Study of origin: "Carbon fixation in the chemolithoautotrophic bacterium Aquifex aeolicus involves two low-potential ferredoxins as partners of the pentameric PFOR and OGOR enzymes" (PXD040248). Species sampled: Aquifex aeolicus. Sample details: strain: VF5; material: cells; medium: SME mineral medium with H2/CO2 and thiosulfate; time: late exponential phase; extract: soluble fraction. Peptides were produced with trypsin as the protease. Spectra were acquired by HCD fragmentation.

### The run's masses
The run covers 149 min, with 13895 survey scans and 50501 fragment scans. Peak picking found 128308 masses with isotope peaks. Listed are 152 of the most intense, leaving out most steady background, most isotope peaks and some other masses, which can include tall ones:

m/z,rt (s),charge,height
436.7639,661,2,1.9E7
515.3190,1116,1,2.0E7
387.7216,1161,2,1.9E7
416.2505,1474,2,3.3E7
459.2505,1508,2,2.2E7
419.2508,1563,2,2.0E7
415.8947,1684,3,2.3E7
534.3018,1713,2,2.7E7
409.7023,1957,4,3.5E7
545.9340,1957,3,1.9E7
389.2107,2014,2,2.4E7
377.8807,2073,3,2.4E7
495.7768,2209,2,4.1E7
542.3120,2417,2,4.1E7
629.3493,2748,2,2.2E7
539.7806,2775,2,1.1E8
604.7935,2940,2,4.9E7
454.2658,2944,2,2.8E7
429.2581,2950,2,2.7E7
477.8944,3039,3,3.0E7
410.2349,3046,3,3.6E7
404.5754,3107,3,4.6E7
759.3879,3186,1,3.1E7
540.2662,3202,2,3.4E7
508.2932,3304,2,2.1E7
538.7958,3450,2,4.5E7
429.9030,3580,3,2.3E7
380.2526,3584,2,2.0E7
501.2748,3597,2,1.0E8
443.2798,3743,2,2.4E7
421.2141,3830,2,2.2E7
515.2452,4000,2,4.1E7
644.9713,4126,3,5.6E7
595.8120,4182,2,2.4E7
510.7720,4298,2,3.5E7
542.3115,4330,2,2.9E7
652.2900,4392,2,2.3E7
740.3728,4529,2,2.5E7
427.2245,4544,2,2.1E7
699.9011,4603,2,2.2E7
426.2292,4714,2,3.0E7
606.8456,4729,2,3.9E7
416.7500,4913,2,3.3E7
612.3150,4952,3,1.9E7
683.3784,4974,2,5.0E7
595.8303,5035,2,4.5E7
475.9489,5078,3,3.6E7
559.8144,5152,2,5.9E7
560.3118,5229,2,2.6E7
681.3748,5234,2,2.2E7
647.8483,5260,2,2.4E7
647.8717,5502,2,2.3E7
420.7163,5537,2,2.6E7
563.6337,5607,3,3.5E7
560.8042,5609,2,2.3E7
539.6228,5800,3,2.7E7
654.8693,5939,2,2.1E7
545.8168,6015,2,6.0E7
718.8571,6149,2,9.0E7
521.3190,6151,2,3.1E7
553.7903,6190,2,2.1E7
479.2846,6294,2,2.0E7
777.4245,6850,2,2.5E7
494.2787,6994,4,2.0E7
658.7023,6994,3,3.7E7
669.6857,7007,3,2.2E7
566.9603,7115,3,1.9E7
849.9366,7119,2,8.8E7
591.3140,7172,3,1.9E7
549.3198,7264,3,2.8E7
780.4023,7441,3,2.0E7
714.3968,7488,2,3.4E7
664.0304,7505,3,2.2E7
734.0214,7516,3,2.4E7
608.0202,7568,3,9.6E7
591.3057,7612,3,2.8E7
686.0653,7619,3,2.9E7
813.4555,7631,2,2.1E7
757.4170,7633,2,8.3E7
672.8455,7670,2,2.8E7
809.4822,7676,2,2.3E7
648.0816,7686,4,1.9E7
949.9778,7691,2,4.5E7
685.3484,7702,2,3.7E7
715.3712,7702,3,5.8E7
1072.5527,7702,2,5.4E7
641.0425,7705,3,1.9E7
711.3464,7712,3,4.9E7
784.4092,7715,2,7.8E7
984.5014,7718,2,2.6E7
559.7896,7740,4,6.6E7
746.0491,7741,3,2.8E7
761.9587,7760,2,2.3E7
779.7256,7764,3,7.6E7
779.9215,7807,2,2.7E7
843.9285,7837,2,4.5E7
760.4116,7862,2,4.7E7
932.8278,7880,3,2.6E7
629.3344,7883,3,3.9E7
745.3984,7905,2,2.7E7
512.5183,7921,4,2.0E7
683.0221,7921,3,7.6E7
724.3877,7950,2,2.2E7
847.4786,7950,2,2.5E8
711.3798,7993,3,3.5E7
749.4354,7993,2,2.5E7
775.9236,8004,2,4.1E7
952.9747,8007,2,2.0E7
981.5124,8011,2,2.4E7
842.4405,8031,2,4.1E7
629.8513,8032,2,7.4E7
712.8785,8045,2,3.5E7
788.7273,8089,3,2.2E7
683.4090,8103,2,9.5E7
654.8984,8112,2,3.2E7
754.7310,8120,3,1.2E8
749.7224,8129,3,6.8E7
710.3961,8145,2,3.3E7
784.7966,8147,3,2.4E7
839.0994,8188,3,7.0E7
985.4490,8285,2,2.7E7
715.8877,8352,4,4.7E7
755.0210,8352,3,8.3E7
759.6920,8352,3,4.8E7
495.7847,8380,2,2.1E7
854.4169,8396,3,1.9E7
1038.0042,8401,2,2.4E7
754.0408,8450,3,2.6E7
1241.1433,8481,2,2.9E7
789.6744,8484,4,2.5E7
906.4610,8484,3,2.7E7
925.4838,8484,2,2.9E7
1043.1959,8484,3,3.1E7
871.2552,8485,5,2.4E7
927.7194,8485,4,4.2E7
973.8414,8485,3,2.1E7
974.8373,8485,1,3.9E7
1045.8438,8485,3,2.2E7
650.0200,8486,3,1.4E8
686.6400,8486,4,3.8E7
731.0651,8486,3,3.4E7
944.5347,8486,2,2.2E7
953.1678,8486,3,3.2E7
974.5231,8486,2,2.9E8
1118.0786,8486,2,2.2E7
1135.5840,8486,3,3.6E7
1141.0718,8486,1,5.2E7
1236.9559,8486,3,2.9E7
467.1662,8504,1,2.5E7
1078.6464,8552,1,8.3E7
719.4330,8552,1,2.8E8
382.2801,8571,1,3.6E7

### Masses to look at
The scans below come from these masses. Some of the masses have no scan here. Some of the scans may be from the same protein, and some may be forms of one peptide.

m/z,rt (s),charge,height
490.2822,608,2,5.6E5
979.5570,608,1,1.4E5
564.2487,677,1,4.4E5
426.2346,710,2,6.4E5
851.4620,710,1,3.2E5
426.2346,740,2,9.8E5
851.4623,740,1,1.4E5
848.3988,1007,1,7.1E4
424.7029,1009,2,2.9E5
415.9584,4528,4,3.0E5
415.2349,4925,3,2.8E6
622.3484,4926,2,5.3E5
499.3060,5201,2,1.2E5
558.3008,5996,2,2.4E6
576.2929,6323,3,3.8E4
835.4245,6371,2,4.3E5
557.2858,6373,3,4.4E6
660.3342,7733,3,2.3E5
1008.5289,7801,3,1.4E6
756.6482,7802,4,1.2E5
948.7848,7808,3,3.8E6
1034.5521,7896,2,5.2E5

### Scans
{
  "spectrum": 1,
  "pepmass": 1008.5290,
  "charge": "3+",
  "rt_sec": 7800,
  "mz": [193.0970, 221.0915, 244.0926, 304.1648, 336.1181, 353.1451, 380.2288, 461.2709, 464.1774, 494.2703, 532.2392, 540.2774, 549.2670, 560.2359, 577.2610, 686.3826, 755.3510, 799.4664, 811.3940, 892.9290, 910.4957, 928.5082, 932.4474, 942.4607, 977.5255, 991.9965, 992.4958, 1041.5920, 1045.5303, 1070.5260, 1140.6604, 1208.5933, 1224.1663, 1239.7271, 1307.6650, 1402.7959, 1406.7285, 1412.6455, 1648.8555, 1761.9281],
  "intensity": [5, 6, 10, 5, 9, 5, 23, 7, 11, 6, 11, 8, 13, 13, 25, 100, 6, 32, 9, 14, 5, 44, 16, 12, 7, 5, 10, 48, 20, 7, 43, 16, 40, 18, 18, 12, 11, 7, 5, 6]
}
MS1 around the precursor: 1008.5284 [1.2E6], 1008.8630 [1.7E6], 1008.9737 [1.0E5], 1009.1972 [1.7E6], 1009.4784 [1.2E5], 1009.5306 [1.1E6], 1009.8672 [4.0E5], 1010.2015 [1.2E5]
Best match: GYDQLPPGKNPPEDIYVVIEIPQGSAVK [fairly confident, 90%]
From: Inorganic pyrophosphatase (ppa, O67501)
Interpreted peaks: 193.0970 -> a_2; 221.0915 -> b_2; 244.0926 -> DQ internal; 336.1181 -> b_3; 380.2288 -> PPGK internal; 461.2709 -> y_5; 464.1774 -> b_4; 494.2703 -> PPGKN internal; 540.2774 -> PQGSAV internal; 549.2670 -> a_5; 560.2359 -> b_5-17; 577.2610 -> b_5; 686.3826 -> y_7; 799.4664 -> y_8; 811.3940 -> b_15(2+); 892.9290 -> b_16(2+); 910.4957 -> y_9-18; 928.5082 -> y_9; 942.4607 -> b_17(2+); 977.5255 -> y_18(2+); 991.9965 -> b_18(2+); 992.4958 -> b_18(2+)+i; 1041.5920 -> y_10; 1070.5260 -> b_10; 1140.6604 -> y_11; 1224.1663 -> y_23(2+); 1239.7271 -> y_12; 1402.7959 -> y_13

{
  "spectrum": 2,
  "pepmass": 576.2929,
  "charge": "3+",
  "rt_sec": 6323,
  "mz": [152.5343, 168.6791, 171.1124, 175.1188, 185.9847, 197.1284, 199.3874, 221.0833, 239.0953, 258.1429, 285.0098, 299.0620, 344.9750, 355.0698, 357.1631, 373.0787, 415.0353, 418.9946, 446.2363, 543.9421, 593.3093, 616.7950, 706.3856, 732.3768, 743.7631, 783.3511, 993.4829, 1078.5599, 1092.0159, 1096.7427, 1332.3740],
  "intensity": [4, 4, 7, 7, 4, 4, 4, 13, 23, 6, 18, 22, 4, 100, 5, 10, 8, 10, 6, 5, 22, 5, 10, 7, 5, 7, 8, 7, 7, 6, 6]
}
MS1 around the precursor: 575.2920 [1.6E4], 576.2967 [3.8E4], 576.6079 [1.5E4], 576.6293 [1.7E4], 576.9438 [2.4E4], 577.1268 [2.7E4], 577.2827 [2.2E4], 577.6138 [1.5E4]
Best match: YELDKDTGVIFVD[+57.0215]R [tentative, 40%]
From: Inorganic pyrophosphatase (ppa, O67501), if the peptide is right
Interpreted peaks: 175.1188 -> y_1; 446.2363 -> y_3; 593.3093 -> y_4; 706.3856 -> y_5; 1078.5599 -> y_9

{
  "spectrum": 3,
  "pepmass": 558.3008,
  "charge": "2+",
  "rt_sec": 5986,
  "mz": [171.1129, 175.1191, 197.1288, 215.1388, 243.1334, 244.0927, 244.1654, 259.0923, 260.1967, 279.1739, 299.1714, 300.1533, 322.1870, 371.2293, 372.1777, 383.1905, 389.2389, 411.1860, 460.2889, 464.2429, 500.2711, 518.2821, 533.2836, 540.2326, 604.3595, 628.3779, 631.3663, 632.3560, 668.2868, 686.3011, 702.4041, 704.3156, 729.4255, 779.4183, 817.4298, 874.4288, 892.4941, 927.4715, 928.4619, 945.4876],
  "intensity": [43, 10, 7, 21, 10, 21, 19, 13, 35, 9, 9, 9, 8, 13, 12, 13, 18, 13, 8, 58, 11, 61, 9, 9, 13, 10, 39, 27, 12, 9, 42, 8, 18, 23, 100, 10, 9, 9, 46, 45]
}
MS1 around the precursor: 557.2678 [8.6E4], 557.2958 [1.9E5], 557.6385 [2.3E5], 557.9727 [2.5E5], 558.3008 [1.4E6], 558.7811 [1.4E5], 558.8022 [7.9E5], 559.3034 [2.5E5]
Best match: GLQDAIEEIK [confident, 99%]
From: Inorganic pyrophosphatase (ppa, O67501)
Interpreted peaks: 171.1129 -> b_2; 215.1388 -> IE-28 internal; 243.1334 -> IE internal; 244.0927 -> QD internal; 259.0923 -> EE internal; 260.1967 -> y_2; 299.1714 -> b_3; 300.1533 -> DAI internal; 371.2293 -> y_3-18; 372.1777 -> IEE internal; 389.2389 -> y_3; 464.2429 -> y_8-18(2+); 500.2711 -> y_4-18; 518.2821 -> y_4; 631.3663 -> y_5; 702.4041 -> y_6; 817.4298 -> y_7; 927.4715 -> y_8-18; 928.4619 -> y_8-17; 945.4876 -> y_8

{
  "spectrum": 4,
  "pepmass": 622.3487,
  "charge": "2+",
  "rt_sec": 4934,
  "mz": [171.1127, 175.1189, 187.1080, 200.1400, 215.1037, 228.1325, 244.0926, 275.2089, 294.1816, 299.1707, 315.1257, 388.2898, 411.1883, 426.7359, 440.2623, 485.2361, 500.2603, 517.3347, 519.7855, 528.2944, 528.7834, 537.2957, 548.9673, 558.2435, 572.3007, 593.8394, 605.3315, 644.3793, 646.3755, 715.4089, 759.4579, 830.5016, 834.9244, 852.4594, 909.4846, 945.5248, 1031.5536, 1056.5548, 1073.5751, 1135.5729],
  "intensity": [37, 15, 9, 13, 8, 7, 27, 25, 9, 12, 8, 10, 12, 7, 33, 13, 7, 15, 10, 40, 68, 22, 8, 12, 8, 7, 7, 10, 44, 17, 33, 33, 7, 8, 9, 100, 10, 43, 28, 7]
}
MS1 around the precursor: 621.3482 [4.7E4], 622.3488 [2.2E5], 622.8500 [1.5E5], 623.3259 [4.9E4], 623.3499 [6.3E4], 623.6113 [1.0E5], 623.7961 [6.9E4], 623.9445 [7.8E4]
Against scan 3, the neutral mass is about 128.10 Da heavier. Shared peaks include that scan's b_2 and b_3. Shifted by that mass: scan 3's y_2 to 388.2898 (y_3 here), y_3 to 517.3347 (y_4 here), y_4 to 646.3755 (y_5 here), y_5 to 759.4579 (y_6 here), y_6 to 830.5016 (y_7 here).
Best match: GLQDAIEEIKK [confident, 99%]
From: Inorganic pyrophosphatase (ppa, O67501)
Interpreted peaks: 171.1127 -> b_2; 244.0926 -> QD internal; 275.2089 -> y_2; 299.1707 -> b_3; 388.2898 -> y_3; 485.2361 -> b_5; 517.3347 -> y_4; 528.2944 -> y_9-18(2+); 528.7834 -> y_9-17(2+); 537.2957 -> y_9(2+); 593.8394 -> y_10(2+); 646.3755 -> y_5; 759.4579 -> y_6; 830.5016 -> y_7; 945.5248 -> y_8; 1056.5548 -> y_9-17; 1073.5751 -> y_9

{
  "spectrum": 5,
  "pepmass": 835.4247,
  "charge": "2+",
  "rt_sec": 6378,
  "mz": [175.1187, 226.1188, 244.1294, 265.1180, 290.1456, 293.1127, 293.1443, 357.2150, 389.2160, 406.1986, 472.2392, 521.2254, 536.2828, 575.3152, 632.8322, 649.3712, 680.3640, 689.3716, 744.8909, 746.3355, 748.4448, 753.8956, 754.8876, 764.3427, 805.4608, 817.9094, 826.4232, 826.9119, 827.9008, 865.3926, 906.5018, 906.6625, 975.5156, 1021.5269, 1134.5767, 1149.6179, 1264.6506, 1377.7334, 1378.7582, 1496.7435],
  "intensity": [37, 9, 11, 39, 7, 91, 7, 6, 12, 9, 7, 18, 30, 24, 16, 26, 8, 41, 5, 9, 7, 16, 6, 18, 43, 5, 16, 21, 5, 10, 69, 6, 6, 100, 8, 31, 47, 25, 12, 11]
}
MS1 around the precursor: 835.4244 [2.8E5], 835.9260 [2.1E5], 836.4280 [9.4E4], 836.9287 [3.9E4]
Best match: YELDKDTGVIFVDR [confident, 99%]
From: Inorganic pyrophosphatase (ppa, O67501)
Interpreted peaks: 175.1187 -> y_1; 244.1294 -> DK internal; 265.1180 -> a_2; 290.1456 -> y_2; 293.1127 -> b_2; 357.2150 -> LDK internal; 389.2160 -> y_3; 406.1986 -> b_3; 472.2392 -> LDKD internal; 521.2254 -> b_4; 536.2828 -> y_4; 575.3152 -> y_10(2+); 632.8322 -> y_11(2+); 649.3712 -> y_5; 680.3640 -> y_12-18(2+); 689.3716 -> y_12(2+); 744.8909 -> y_13-18(2+); 746.3355 -> b_6-18; 748.4448 -> y_6; 753.8956 -> y_13(2+); 764.3427 -> b_6; 805.4608 -> y_7; 826.4232 -> prec-18(2+); 826.9119 -> prec-17(2+); 865.3926 -> b_7; 906.5018 -> y_8; 1021.5269 -> y_9; 1134.5767 -> b_10; 1149.6179 -> y_10; 1264.6506 -> y_11; 1377.7334 -> y_12

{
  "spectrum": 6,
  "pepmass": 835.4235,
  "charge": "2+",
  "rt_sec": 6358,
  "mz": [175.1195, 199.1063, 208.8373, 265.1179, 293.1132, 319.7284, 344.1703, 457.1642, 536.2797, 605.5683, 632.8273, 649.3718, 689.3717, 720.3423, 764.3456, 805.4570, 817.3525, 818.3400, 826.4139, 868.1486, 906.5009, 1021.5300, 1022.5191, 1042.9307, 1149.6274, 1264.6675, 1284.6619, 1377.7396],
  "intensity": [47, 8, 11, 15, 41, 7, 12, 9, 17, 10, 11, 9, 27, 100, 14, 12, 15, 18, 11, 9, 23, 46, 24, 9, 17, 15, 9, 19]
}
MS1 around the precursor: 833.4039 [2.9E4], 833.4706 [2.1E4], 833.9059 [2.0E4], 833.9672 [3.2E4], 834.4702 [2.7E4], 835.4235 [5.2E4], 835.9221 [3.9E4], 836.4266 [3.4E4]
The same precursor as scan 5 and at about the same time. Recurring here: scan 5's y_5, y_7, y_8, y_9, y_10, y_11(2+), y_12 and y_12(2+).
Best match: YELDKDTGVIFVDR [confident, 99%]
From: Inorganic pyrophosphatase (ppa, O67501)
Interpreted peaks: 175.1195 -> y_1; 265.1179 -> a_2; 293.1132 -> b_2; 536.2797 -> y_4; 632.8273 -> y_11(2+); 649.3718 -> y_5; 689.3717 -> y_12(2+); 764.3456 -> b_6; 805.4570 -> y_7; 826.4139 -> prec-18(2+); 906.5009 -> y_8; 1021.5300 -> y_9; 1149.6274 -> y_10; 1377.7396 -> y_12

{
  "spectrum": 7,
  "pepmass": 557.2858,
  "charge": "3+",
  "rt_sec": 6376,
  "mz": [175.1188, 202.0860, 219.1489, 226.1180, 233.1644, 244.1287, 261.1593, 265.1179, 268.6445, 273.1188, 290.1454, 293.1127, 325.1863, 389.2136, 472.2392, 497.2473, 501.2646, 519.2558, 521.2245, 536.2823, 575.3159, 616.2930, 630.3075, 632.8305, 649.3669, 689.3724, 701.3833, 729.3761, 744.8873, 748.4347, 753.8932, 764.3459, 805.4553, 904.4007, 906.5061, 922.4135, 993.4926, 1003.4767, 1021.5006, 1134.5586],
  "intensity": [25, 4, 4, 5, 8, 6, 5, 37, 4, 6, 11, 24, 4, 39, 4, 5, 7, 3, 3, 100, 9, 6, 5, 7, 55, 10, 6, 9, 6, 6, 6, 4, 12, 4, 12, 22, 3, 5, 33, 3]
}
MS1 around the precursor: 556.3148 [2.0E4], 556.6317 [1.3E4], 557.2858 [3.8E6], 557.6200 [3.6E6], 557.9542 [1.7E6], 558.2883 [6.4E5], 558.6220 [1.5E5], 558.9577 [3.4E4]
Same neutral mass as scan 5, in a different charge state and at about the same time. Shared peaks include scan 5's y_5, y_6, y_7, y_8, y_10(2+), y_11(2+), y_12(2+) and y_13(2+).
Best match: YELDKDTGVIFVDR [confident, 99%]
From: Inorganic pyrophosphatase (ppa, O67501)
Interpreted peaks: 175.1188 -> y_1; 233.1644 -> IF-28 internal; 244.1287 -> DK internal; 261.1593 -> IF internal; 265.1179 -> a_2; 268.6445 -> y_4(2+); 273.1188 -> y_2-17; 290.1454 -> y_2; 293.1127 -> b_2; 325.1863 -> y_5(2+); 389.2136 -> y_3; 472.2392 -> LDKD internal; 519.2558 -> y_4-17; 521.2245 -> b_4; 536.2823 -> y_4; 575.3159 -> y_10(2+); 632.8305 -> y_11(2+); 649.3669 -> y_5; 689.3724 -> y_12(2+); 744.8873 -> y_13-18(2+); 748.4347 -> y_6; 753.8932 -> y_13(2+); 764.3459 -> b_6; 805.4553 -> y_7; 904.4007 -> b_8-18; 906.5061 -> y_8; 922.4135 -> b_8; 1003.4767 -> b_9-18; 1134.5586 -> b_10

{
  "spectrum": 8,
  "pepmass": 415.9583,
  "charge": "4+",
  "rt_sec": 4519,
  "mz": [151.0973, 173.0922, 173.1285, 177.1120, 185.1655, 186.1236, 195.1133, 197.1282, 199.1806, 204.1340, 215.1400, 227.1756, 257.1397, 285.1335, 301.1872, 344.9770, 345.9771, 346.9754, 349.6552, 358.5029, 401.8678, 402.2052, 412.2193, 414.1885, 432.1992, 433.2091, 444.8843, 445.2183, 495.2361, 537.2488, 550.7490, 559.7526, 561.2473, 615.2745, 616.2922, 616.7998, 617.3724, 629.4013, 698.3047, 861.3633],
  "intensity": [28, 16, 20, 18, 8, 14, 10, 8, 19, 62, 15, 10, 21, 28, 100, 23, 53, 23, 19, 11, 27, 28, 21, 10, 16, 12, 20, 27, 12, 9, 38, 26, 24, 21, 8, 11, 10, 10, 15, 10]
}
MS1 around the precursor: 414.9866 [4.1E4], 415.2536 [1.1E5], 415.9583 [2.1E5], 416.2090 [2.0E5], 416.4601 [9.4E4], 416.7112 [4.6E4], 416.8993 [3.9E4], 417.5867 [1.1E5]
Best match: HFFEHYKELEPGK [confident, 99%]
From: Inorganic pyrophosphatase (ppa, O67501)
Interpreted peaks: 151.0973 -> y_3(2+); 186.1236 -> y_2-18; 204.1340 -> y_2; 257.1397 -> a_2; 285.1335 -> b_2; 301.1872 -> y_3; 349.6552 -> b_5(2+); 412.2193 -> y_4-18; 414.1885 -> b_3-18; 432.1992 -> b_3; 495.2361 -> b_7(2+); 550.7490 -> b_8-18(2+); 559.7526 -> b_8(2+); 561.2473 -> b_4; 616.2922 -> b_9(2+); 616.7998 -> b_9(2+)+i; 698.3047 -> b_5; 861.3633 -> b_6

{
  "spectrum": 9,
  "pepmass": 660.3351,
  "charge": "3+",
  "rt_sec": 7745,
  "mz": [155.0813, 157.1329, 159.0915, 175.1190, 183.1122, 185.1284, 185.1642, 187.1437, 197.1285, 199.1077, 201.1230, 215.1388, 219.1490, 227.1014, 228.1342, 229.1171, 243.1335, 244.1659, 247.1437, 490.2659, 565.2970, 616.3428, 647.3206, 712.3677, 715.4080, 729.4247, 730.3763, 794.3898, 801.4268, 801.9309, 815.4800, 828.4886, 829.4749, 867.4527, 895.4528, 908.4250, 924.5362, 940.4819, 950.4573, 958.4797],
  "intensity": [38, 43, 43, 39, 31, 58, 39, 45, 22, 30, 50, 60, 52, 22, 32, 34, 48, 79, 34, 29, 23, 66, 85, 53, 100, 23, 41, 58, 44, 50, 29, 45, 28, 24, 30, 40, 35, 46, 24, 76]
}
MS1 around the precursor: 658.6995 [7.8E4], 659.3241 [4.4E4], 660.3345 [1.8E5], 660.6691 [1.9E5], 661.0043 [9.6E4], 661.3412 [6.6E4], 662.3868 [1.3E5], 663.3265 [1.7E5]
Best match: ELKPDFIDINFGC[+57.0215]SVPK [fairly confident, 90%]
From: Probable tRNA-dihydrouridine synthase (dus, O67533)
Interpreted peaks: 215.1388 -> a_2; 243.1335 -> b_2; 244.1659 -> y_2; 565.2970 -> b_5-18; 647.3206 -> y_6; 712.3677 -> b_6-18; 730.3763 -> b_6; 794.3898 -> y_7; 908.4250 -> y_8; 940.4819 -> b_8-18; 958.4797 -> b_8

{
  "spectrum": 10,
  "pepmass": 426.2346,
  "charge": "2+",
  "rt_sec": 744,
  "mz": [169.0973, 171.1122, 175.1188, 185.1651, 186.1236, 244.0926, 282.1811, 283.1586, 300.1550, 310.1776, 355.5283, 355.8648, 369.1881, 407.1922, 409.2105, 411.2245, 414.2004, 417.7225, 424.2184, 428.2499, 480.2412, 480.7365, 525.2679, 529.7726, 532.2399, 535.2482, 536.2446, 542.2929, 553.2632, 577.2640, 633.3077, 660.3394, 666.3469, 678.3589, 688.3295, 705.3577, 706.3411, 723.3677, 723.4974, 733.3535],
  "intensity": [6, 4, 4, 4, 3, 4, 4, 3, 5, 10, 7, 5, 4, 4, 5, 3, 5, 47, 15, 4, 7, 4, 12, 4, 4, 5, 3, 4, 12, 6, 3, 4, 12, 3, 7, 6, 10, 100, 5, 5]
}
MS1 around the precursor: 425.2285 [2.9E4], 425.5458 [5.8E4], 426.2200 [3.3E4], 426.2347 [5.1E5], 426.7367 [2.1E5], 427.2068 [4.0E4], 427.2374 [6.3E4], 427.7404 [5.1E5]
Best match: KGIENYK [confident, 99%]
From: Inorganic pyrophosphatase (ppa, O67501)
Interpreted peaks: 169.0973 -> b_2-17; 171.1122 -> GI internal; 186.1236 -> b_2; 244.0926 -> EN internal; 282.1811 -> b_3-17; 300.1550 -> GIE internal; 310.1776 -> y_2; 407.1922 -> y_3-17; 411.2245 -> b_4-17; 414.2004 -> GIEN internal; 417.7225 -> prec-17(2+); 424.2184 -> y_3; 428.2499 -> b_4; 525.2679 -> b_5-17; 535.2482 -> y_4-18; 542.2929 -> b_5; 553.2632 -> y_4; 666.3469 -> y_5; 688.3295 -> b_6-17; 705.3577 -> b_6; 706.3411 -> y_6-17; 723.3677 -> y_6

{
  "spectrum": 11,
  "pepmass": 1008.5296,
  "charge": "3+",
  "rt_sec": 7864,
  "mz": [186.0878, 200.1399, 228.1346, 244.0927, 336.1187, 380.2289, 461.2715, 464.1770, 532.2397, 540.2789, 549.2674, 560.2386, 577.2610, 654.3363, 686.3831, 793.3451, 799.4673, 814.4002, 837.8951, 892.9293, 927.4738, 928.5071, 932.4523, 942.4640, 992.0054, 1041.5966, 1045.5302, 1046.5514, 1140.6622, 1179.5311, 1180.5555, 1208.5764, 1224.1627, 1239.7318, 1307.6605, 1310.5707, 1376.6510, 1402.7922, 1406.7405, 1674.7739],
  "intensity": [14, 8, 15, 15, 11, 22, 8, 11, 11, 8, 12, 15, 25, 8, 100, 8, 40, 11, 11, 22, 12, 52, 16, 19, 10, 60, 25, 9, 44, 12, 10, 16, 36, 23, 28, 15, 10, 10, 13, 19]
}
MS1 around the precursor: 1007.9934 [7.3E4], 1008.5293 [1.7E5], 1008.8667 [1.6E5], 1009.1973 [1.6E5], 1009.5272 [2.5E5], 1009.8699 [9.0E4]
Same precursor as scan 1. The peaks in common include scan 1's y_7, y_8, y_9, y_10, y_11, y_12, y_13 and y_23(2+).
Best match: GYDQLPPGKNPPEDIYVVIEIPQGSAVK [fairly confident, 90%]
From: Inorganic pyrophosphatase (ppa, O67501)
Interpreted peaks: 186.0878 -> QG internal; 244.0927 -> DQ internal; 336.1187 -> b_3; 380.2289 -> PPGK internal; 461.2715 -> y_5; 464.1770 -> b_4; 540.2789 -> PQGSAV internal; 549.2674 -> a_5; 560.2386 -> b_5-17; 577.2610 -> b_5; 686.3831 -> y_7; 799.4673 -> y_8; 892.9293 -> b_16(2+); 928.5071 -> y_9; 942.4640 -> b_17(2+); 992.0054 -> b_18(2+); 1041.5966 -> y_10; 1140.6622 -> y_11; 1224.1627 -> y_23(2+); 1239.7318 -> y_12; 1376.6510 -> b_13-17; 1402.7922 -> y_13

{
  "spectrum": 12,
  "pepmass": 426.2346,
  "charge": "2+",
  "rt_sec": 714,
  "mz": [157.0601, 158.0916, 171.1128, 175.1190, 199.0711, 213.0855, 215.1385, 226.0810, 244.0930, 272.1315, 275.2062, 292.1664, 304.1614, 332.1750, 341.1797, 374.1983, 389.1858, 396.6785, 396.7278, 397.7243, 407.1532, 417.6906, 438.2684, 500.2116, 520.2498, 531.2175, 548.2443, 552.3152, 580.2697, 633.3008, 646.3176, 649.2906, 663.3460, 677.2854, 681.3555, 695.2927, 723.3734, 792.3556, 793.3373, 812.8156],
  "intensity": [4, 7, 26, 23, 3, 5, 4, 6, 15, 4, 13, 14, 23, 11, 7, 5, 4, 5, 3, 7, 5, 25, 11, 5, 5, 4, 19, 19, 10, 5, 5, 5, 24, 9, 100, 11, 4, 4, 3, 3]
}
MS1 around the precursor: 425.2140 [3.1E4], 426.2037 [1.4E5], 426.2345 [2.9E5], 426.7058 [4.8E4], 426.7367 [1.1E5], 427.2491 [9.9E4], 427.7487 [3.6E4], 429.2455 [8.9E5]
Best match: GIENYKK [confident, 98%]
From: Inorganic pyrophosphatase (ppa, O67501)
Interpreted peaks: 171.1128 -> b_2; 226.0810 -> EN-18 internal; 244.0930 -> EN internal; 275.2062 -> y_2; 292.1664 -> YK internal; 332.1750 -> y_5-18(2+); 341.1797 -> y_5(2+); 397.7243 -> y_6(2+); 407.1532 -> ENY internal; 438.2684 -> y_3; 552.3152 -> y_4; 663.3460 -> y_5-18; 681.3555 -> y_5

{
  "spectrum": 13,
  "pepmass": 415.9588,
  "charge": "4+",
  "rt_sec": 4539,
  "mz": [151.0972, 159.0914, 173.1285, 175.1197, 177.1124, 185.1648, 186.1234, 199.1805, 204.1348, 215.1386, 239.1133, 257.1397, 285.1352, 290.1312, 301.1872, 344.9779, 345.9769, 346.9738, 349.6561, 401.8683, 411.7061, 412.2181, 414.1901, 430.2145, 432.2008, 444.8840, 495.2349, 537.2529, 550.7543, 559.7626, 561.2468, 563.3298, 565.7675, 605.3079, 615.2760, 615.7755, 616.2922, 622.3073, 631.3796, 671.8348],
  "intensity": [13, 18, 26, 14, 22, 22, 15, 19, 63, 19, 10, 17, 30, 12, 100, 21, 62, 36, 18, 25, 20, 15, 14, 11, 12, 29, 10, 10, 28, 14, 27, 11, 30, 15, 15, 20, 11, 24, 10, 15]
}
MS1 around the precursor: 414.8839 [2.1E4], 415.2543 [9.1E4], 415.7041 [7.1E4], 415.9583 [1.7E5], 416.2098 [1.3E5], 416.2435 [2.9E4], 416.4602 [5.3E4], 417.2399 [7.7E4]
The same precursor as scan 8 and at about the same time. Shared peaks include that scan's b_4, b_5(2+), b_7(2+), b_8(2+), b_9(2+), y_2, y_3 and y_3(2+).
Best match: HFFEHYKELEPGK [confident, 99%]
From: Inorganic pyrophosphatase (ppa, O67501)
Interpreted peaks: 151.0972 -> y_3(2+); 186.1234 -> y_2-18; 204.1348 -> y_2; 257.1397 -> a_2; 285.1352 -> b_2; 301.1872 -> y_3; 349.6561 -> b_5(2+); 411.7061 -> prec-17(4+); 412.2181 -> y_4-18; 414.1901 -> b_3-18; 432.2008 -> b_3; 495.2349 -> b_7(2+); 550.7543 -> b_8-18(2+); 559.7626 -> b_8(2+); 561.2468 -> b_4; 616.2922 -> b_9(2+)

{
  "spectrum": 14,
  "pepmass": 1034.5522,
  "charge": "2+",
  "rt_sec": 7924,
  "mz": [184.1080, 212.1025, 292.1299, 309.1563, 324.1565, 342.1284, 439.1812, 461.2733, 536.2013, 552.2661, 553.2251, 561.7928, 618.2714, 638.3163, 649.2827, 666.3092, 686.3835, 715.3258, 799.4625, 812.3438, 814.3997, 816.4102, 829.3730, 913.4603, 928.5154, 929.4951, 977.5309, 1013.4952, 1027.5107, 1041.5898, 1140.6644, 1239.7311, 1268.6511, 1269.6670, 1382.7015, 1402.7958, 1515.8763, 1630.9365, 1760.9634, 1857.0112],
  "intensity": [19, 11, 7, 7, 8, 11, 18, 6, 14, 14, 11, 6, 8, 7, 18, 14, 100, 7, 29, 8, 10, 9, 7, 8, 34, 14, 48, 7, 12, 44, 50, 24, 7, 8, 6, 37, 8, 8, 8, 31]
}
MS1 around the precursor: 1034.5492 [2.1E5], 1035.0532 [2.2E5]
Against scan 1, the neutral mass is about 955.48 Da lighter. Shared peaks include that scan's y_7, y_8, y_9, y_10, y_11, y_12, y_13 and y_18(2+).
Best match: NPPEDIYVVIEIPQGSAVK [confident, 99%]
From: Inorganic pyrophosphatase (ppa, O67501)
Interpreted peaks: 184.1080 -> a_2; 212.1025 -> b_2; 292.1299 -> b_3-17; 309.1563 -> b_3; 324.1565 -> PPE internal; 342.1284 -> PED internal; 439.1812 -> PPED internal; 461.2733 -> y_5; 536.2013 -> b_5-17; 552.2661 -> PPEDI internal; 553.2251 -> b_5; 638.3163 -> a_6; 649.2827 -> b_6-17; 666.3092 -> b_6; 686.3835 -> y_7; 715.3258 -> PPEDIY internal; 799.4625 -> y_8; 812.3438 -> b_7-17; 829.3730 -> b_7; 928.5154 -> y_9; 977.5309 -> y_18(2+); 1027.5107 -> b_9; 1041.5898 -> y_10; 1140.6644 -> y_11; 1239.7311 -> y_12; 1402.7958 -> y_13; 1515.8763 -> y_14; 1857.0112 -> y_17

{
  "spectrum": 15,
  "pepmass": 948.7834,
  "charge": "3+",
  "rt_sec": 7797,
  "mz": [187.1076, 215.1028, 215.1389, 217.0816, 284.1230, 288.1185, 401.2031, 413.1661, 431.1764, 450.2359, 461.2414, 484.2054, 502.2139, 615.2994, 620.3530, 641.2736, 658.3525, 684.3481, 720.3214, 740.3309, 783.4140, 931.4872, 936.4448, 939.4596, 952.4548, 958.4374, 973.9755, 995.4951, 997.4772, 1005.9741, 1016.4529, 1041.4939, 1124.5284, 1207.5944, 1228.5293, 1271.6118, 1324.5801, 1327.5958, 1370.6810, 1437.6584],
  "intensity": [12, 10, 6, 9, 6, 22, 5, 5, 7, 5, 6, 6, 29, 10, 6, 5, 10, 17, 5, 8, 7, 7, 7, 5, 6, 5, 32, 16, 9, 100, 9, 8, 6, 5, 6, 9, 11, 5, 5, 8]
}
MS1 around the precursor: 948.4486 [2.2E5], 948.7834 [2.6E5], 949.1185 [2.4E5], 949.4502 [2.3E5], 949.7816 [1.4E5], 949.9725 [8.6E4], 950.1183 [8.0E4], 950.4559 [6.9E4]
Best match: unidentified

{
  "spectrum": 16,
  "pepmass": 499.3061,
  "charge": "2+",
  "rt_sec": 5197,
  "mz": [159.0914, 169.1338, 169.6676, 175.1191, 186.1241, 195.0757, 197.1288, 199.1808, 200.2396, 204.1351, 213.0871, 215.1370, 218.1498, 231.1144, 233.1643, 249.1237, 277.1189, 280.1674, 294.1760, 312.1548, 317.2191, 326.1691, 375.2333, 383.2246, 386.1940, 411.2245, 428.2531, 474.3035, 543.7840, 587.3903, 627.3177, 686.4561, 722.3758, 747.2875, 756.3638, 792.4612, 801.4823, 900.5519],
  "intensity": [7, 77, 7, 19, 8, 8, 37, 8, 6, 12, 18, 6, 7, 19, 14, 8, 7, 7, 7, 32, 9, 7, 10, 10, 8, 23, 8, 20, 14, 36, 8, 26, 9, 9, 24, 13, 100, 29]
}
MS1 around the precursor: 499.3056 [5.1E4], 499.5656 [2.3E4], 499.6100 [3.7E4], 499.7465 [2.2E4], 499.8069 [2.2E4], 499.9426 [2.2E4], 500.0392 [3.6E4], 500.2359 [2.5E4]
Best match: PVDVLVISR [confident, 99%]
From: Inorganic pyrophosphatase (ppa, O67501)
Interpreted peaks: 169.1338 -> a_2; 175.1191 -> y_1; 197.1288 -> b_2; 312.1548 -> b_3; 375.2333 -> y_3; 411.2245 -> b_4; 474.3035 -> y_4; 587.3903 -> y_5; 686.4561 -> y_6; 801.4823 -> y_7; 900.5519 -> y_8

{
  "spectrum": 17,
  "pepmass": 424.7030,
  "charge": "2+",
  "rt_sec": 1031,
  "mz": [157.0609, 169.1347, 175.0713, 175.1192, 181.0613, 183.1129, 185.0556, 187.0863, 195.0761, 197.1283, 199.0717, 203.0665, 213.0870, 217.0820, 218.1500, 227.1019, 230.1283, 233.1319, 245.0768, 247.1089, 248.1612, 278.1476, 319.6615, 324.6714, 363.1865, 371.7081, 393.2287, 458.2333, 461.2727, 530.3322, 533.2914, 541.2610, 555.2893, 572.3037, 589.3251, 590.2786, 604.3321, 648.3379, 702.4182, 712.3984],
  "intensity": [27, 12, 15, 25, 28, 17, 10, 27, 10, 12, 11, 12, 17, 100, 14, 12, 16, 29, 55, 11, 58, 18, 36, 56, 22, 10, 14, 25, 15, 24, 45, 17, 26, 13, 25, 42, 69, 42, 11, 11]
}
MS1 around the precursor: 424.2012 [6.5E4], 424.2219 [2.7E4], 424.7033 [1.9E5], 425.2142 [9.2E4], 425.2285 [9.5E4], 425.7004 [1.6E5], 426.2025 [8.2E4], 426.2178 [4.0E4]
Best match: DEAGIDTK [confident, 98%]
From: Inorganic pyrophosphatase (ppa, O67501)
Interpreted peaks: 217.0820 -> a_2; 230.1283 -> y_4-17(2+); 245.0768 -> b_2; 248.1612 -> y_2; 363.1865 -> y_3; 533.2914 -> y_5; 604.3321 -> y_6

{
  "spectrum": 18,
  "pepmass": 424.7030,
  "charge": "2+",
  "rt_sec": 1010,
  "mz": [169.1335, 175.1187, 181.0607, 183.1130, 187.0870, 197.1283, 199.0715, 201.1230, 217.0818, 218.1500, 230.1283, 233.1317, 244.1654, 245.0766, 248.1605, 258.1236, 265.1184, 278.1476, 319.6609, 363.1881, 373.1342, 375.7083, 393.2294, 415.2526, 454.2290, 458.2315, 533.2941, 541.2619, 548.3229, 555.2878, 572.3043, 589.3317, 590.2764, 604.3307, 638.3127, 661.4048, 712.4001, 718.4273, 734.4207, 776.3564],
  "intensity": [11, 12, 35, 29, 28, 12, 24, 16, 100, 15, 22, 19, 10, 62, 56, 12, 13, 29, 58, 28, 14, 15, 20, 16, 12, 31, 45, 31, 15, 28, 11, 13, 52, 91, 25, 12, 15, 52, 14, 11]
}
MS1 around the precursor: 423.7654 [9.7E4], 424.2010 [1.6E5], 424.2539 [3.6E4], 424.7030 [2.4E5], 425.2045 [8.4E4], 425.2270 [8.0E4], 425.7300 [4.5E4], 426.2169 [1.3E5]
The same precursor as scan 17 and at about the same time. The peaks in common include that scan's b_2, y_2, y_3, y_5 and y_6.
Best match: DEAGIDTK [confident, 98%]
From: Inorganic pyrophosphatase (ppa, O67501)
Interpreted peaks: 217.0818 -> a_2; 230.1283 -> y_4-17(2+); 245.0766 -> b_2; 248.1605 -> y_2; 363.1881 -> y_3; 373.1342 -> b_4; 533.2941 -> y_5; 604.3307 -> y_6

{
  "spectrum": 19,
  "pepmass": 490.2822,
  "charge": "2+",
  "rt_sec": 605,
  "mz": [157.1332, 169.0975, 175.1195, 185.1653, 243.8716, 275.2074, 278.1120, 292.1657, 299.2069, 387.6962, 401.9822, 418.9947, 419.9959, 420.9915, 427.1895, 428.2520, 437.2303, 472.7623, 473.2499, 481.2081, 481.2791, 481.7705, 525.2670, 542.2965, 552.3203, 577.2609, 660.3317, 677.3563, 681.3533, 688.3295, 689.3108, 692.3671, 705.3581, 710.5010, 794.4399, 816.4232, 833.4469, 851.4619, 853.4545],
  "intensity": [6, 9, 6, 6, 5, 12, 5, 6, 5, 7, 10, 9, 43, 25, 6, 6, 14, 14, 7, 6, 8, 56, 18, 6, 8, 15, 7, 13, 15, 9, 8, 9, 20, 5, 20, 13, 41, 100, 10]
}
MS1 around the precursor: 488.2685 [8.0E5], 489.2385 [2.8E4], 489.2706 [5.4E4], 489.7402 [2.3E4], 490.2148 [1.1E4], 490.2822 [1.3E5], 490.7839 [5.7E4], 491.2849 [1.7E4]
Relative to scan 10, the neutral mass is about 128.10 Da heavier. Recurring here: scan 10's b_4, b_5 and b_6. Shifted by that mass: that scan's y_3 to 552.3203 (y_4 here), y_4 to 681.3533 (y_5 here), y_5 to 794.4399 (y_6 here), y_6 to 851.4619 (y_7 here).
Best match: KGIENYKK [confident, 99%]
From: Inorganic pyrophosphatase (ppa, O67501)
Interpreted peaks: 169.0975 -> b_2-17; 275.2074 -> y_2; 278.1120 -> NY internal; 292.1657 -> YK internal; 299.2069 -> b_3; 428.2520 -> b_4; 481.2791 -> prec-18(2+); 481.7705 -> prec-17(2+); 525.2670 -> b_5-17; 542.2965 -> b_5; 552.3203 -> y_4; 677.3563 -> a_6; 681.3533 -> y_5; 688.3295 -> b_6-17; 705.3581 -> b_6; 794.4399 -> y_6; 816.4232 -> b_7-17; 833.4469 -> b_7; 851.4619 -> y_7

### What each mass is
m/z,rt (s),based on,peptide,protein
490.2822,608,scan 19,KGIENYKK,ppa
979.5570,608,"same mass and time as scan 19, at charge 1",KGIENYKK,ppa
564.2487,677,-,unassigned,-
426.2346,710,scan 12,GIENYKK,ppa
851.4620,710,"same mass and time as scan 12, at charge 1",GIENYKK,ppa
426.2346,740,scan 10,KGIENYK,ppa
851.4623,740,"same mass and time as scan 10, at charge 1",KGIENYK,ppa
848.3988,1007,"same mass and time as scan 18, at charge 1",DEAGIDTK,ppa
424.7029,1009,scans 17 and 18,DEAGIDTK,ppa
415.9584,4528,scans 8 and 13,HFFEHYKELEPGK,ppa
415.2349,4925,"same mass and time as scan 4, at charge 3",GLQDAIEEIKK,ppa
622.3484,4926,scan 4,GLQDAIEEIKK,ppa
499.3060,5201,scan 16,PVDVLVISR,ppa
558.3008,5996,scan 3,GLQDAIEEIK,ppa
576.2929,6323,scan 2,YELDKDTGVIFVD[+57.0215]R (only a guess),"ppa, if the peptide is right"
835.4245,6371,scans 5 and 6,YELDKDTGVIFVDR,ppa
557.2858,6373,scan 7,YELDKDTGVIFVDR,ppa
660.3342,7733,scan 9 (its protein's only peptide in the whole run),ELKPDFIDINFGC[+57.0215]SVPK,dus (rests on one peptide)
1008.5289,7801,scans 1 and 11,GYDQLPPGKNPPEDIYVVIEIPQGSAVK,ppa
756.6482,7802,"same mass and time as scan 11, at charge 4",GYDQLPPGKNPPEDIYVVIEIPQGSAVK,ppa
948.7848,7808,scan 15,unassigned,-
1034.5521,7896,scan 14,NPPEDIYVVIEIPQGSAVK,ppa

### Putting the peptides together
- Scans 1, 3, 4, 5, 6, 7, 8, 10, 11, 12, 13, 14, 16, 17, 18 and 19: 11 peptides of Inorganic pyrophosphatase (ppa, O67501). These scans cover residues 2-43, 68-76, 97-104, 136-148 and 157-174 of its 178 residues. Scan 2 may belong here too.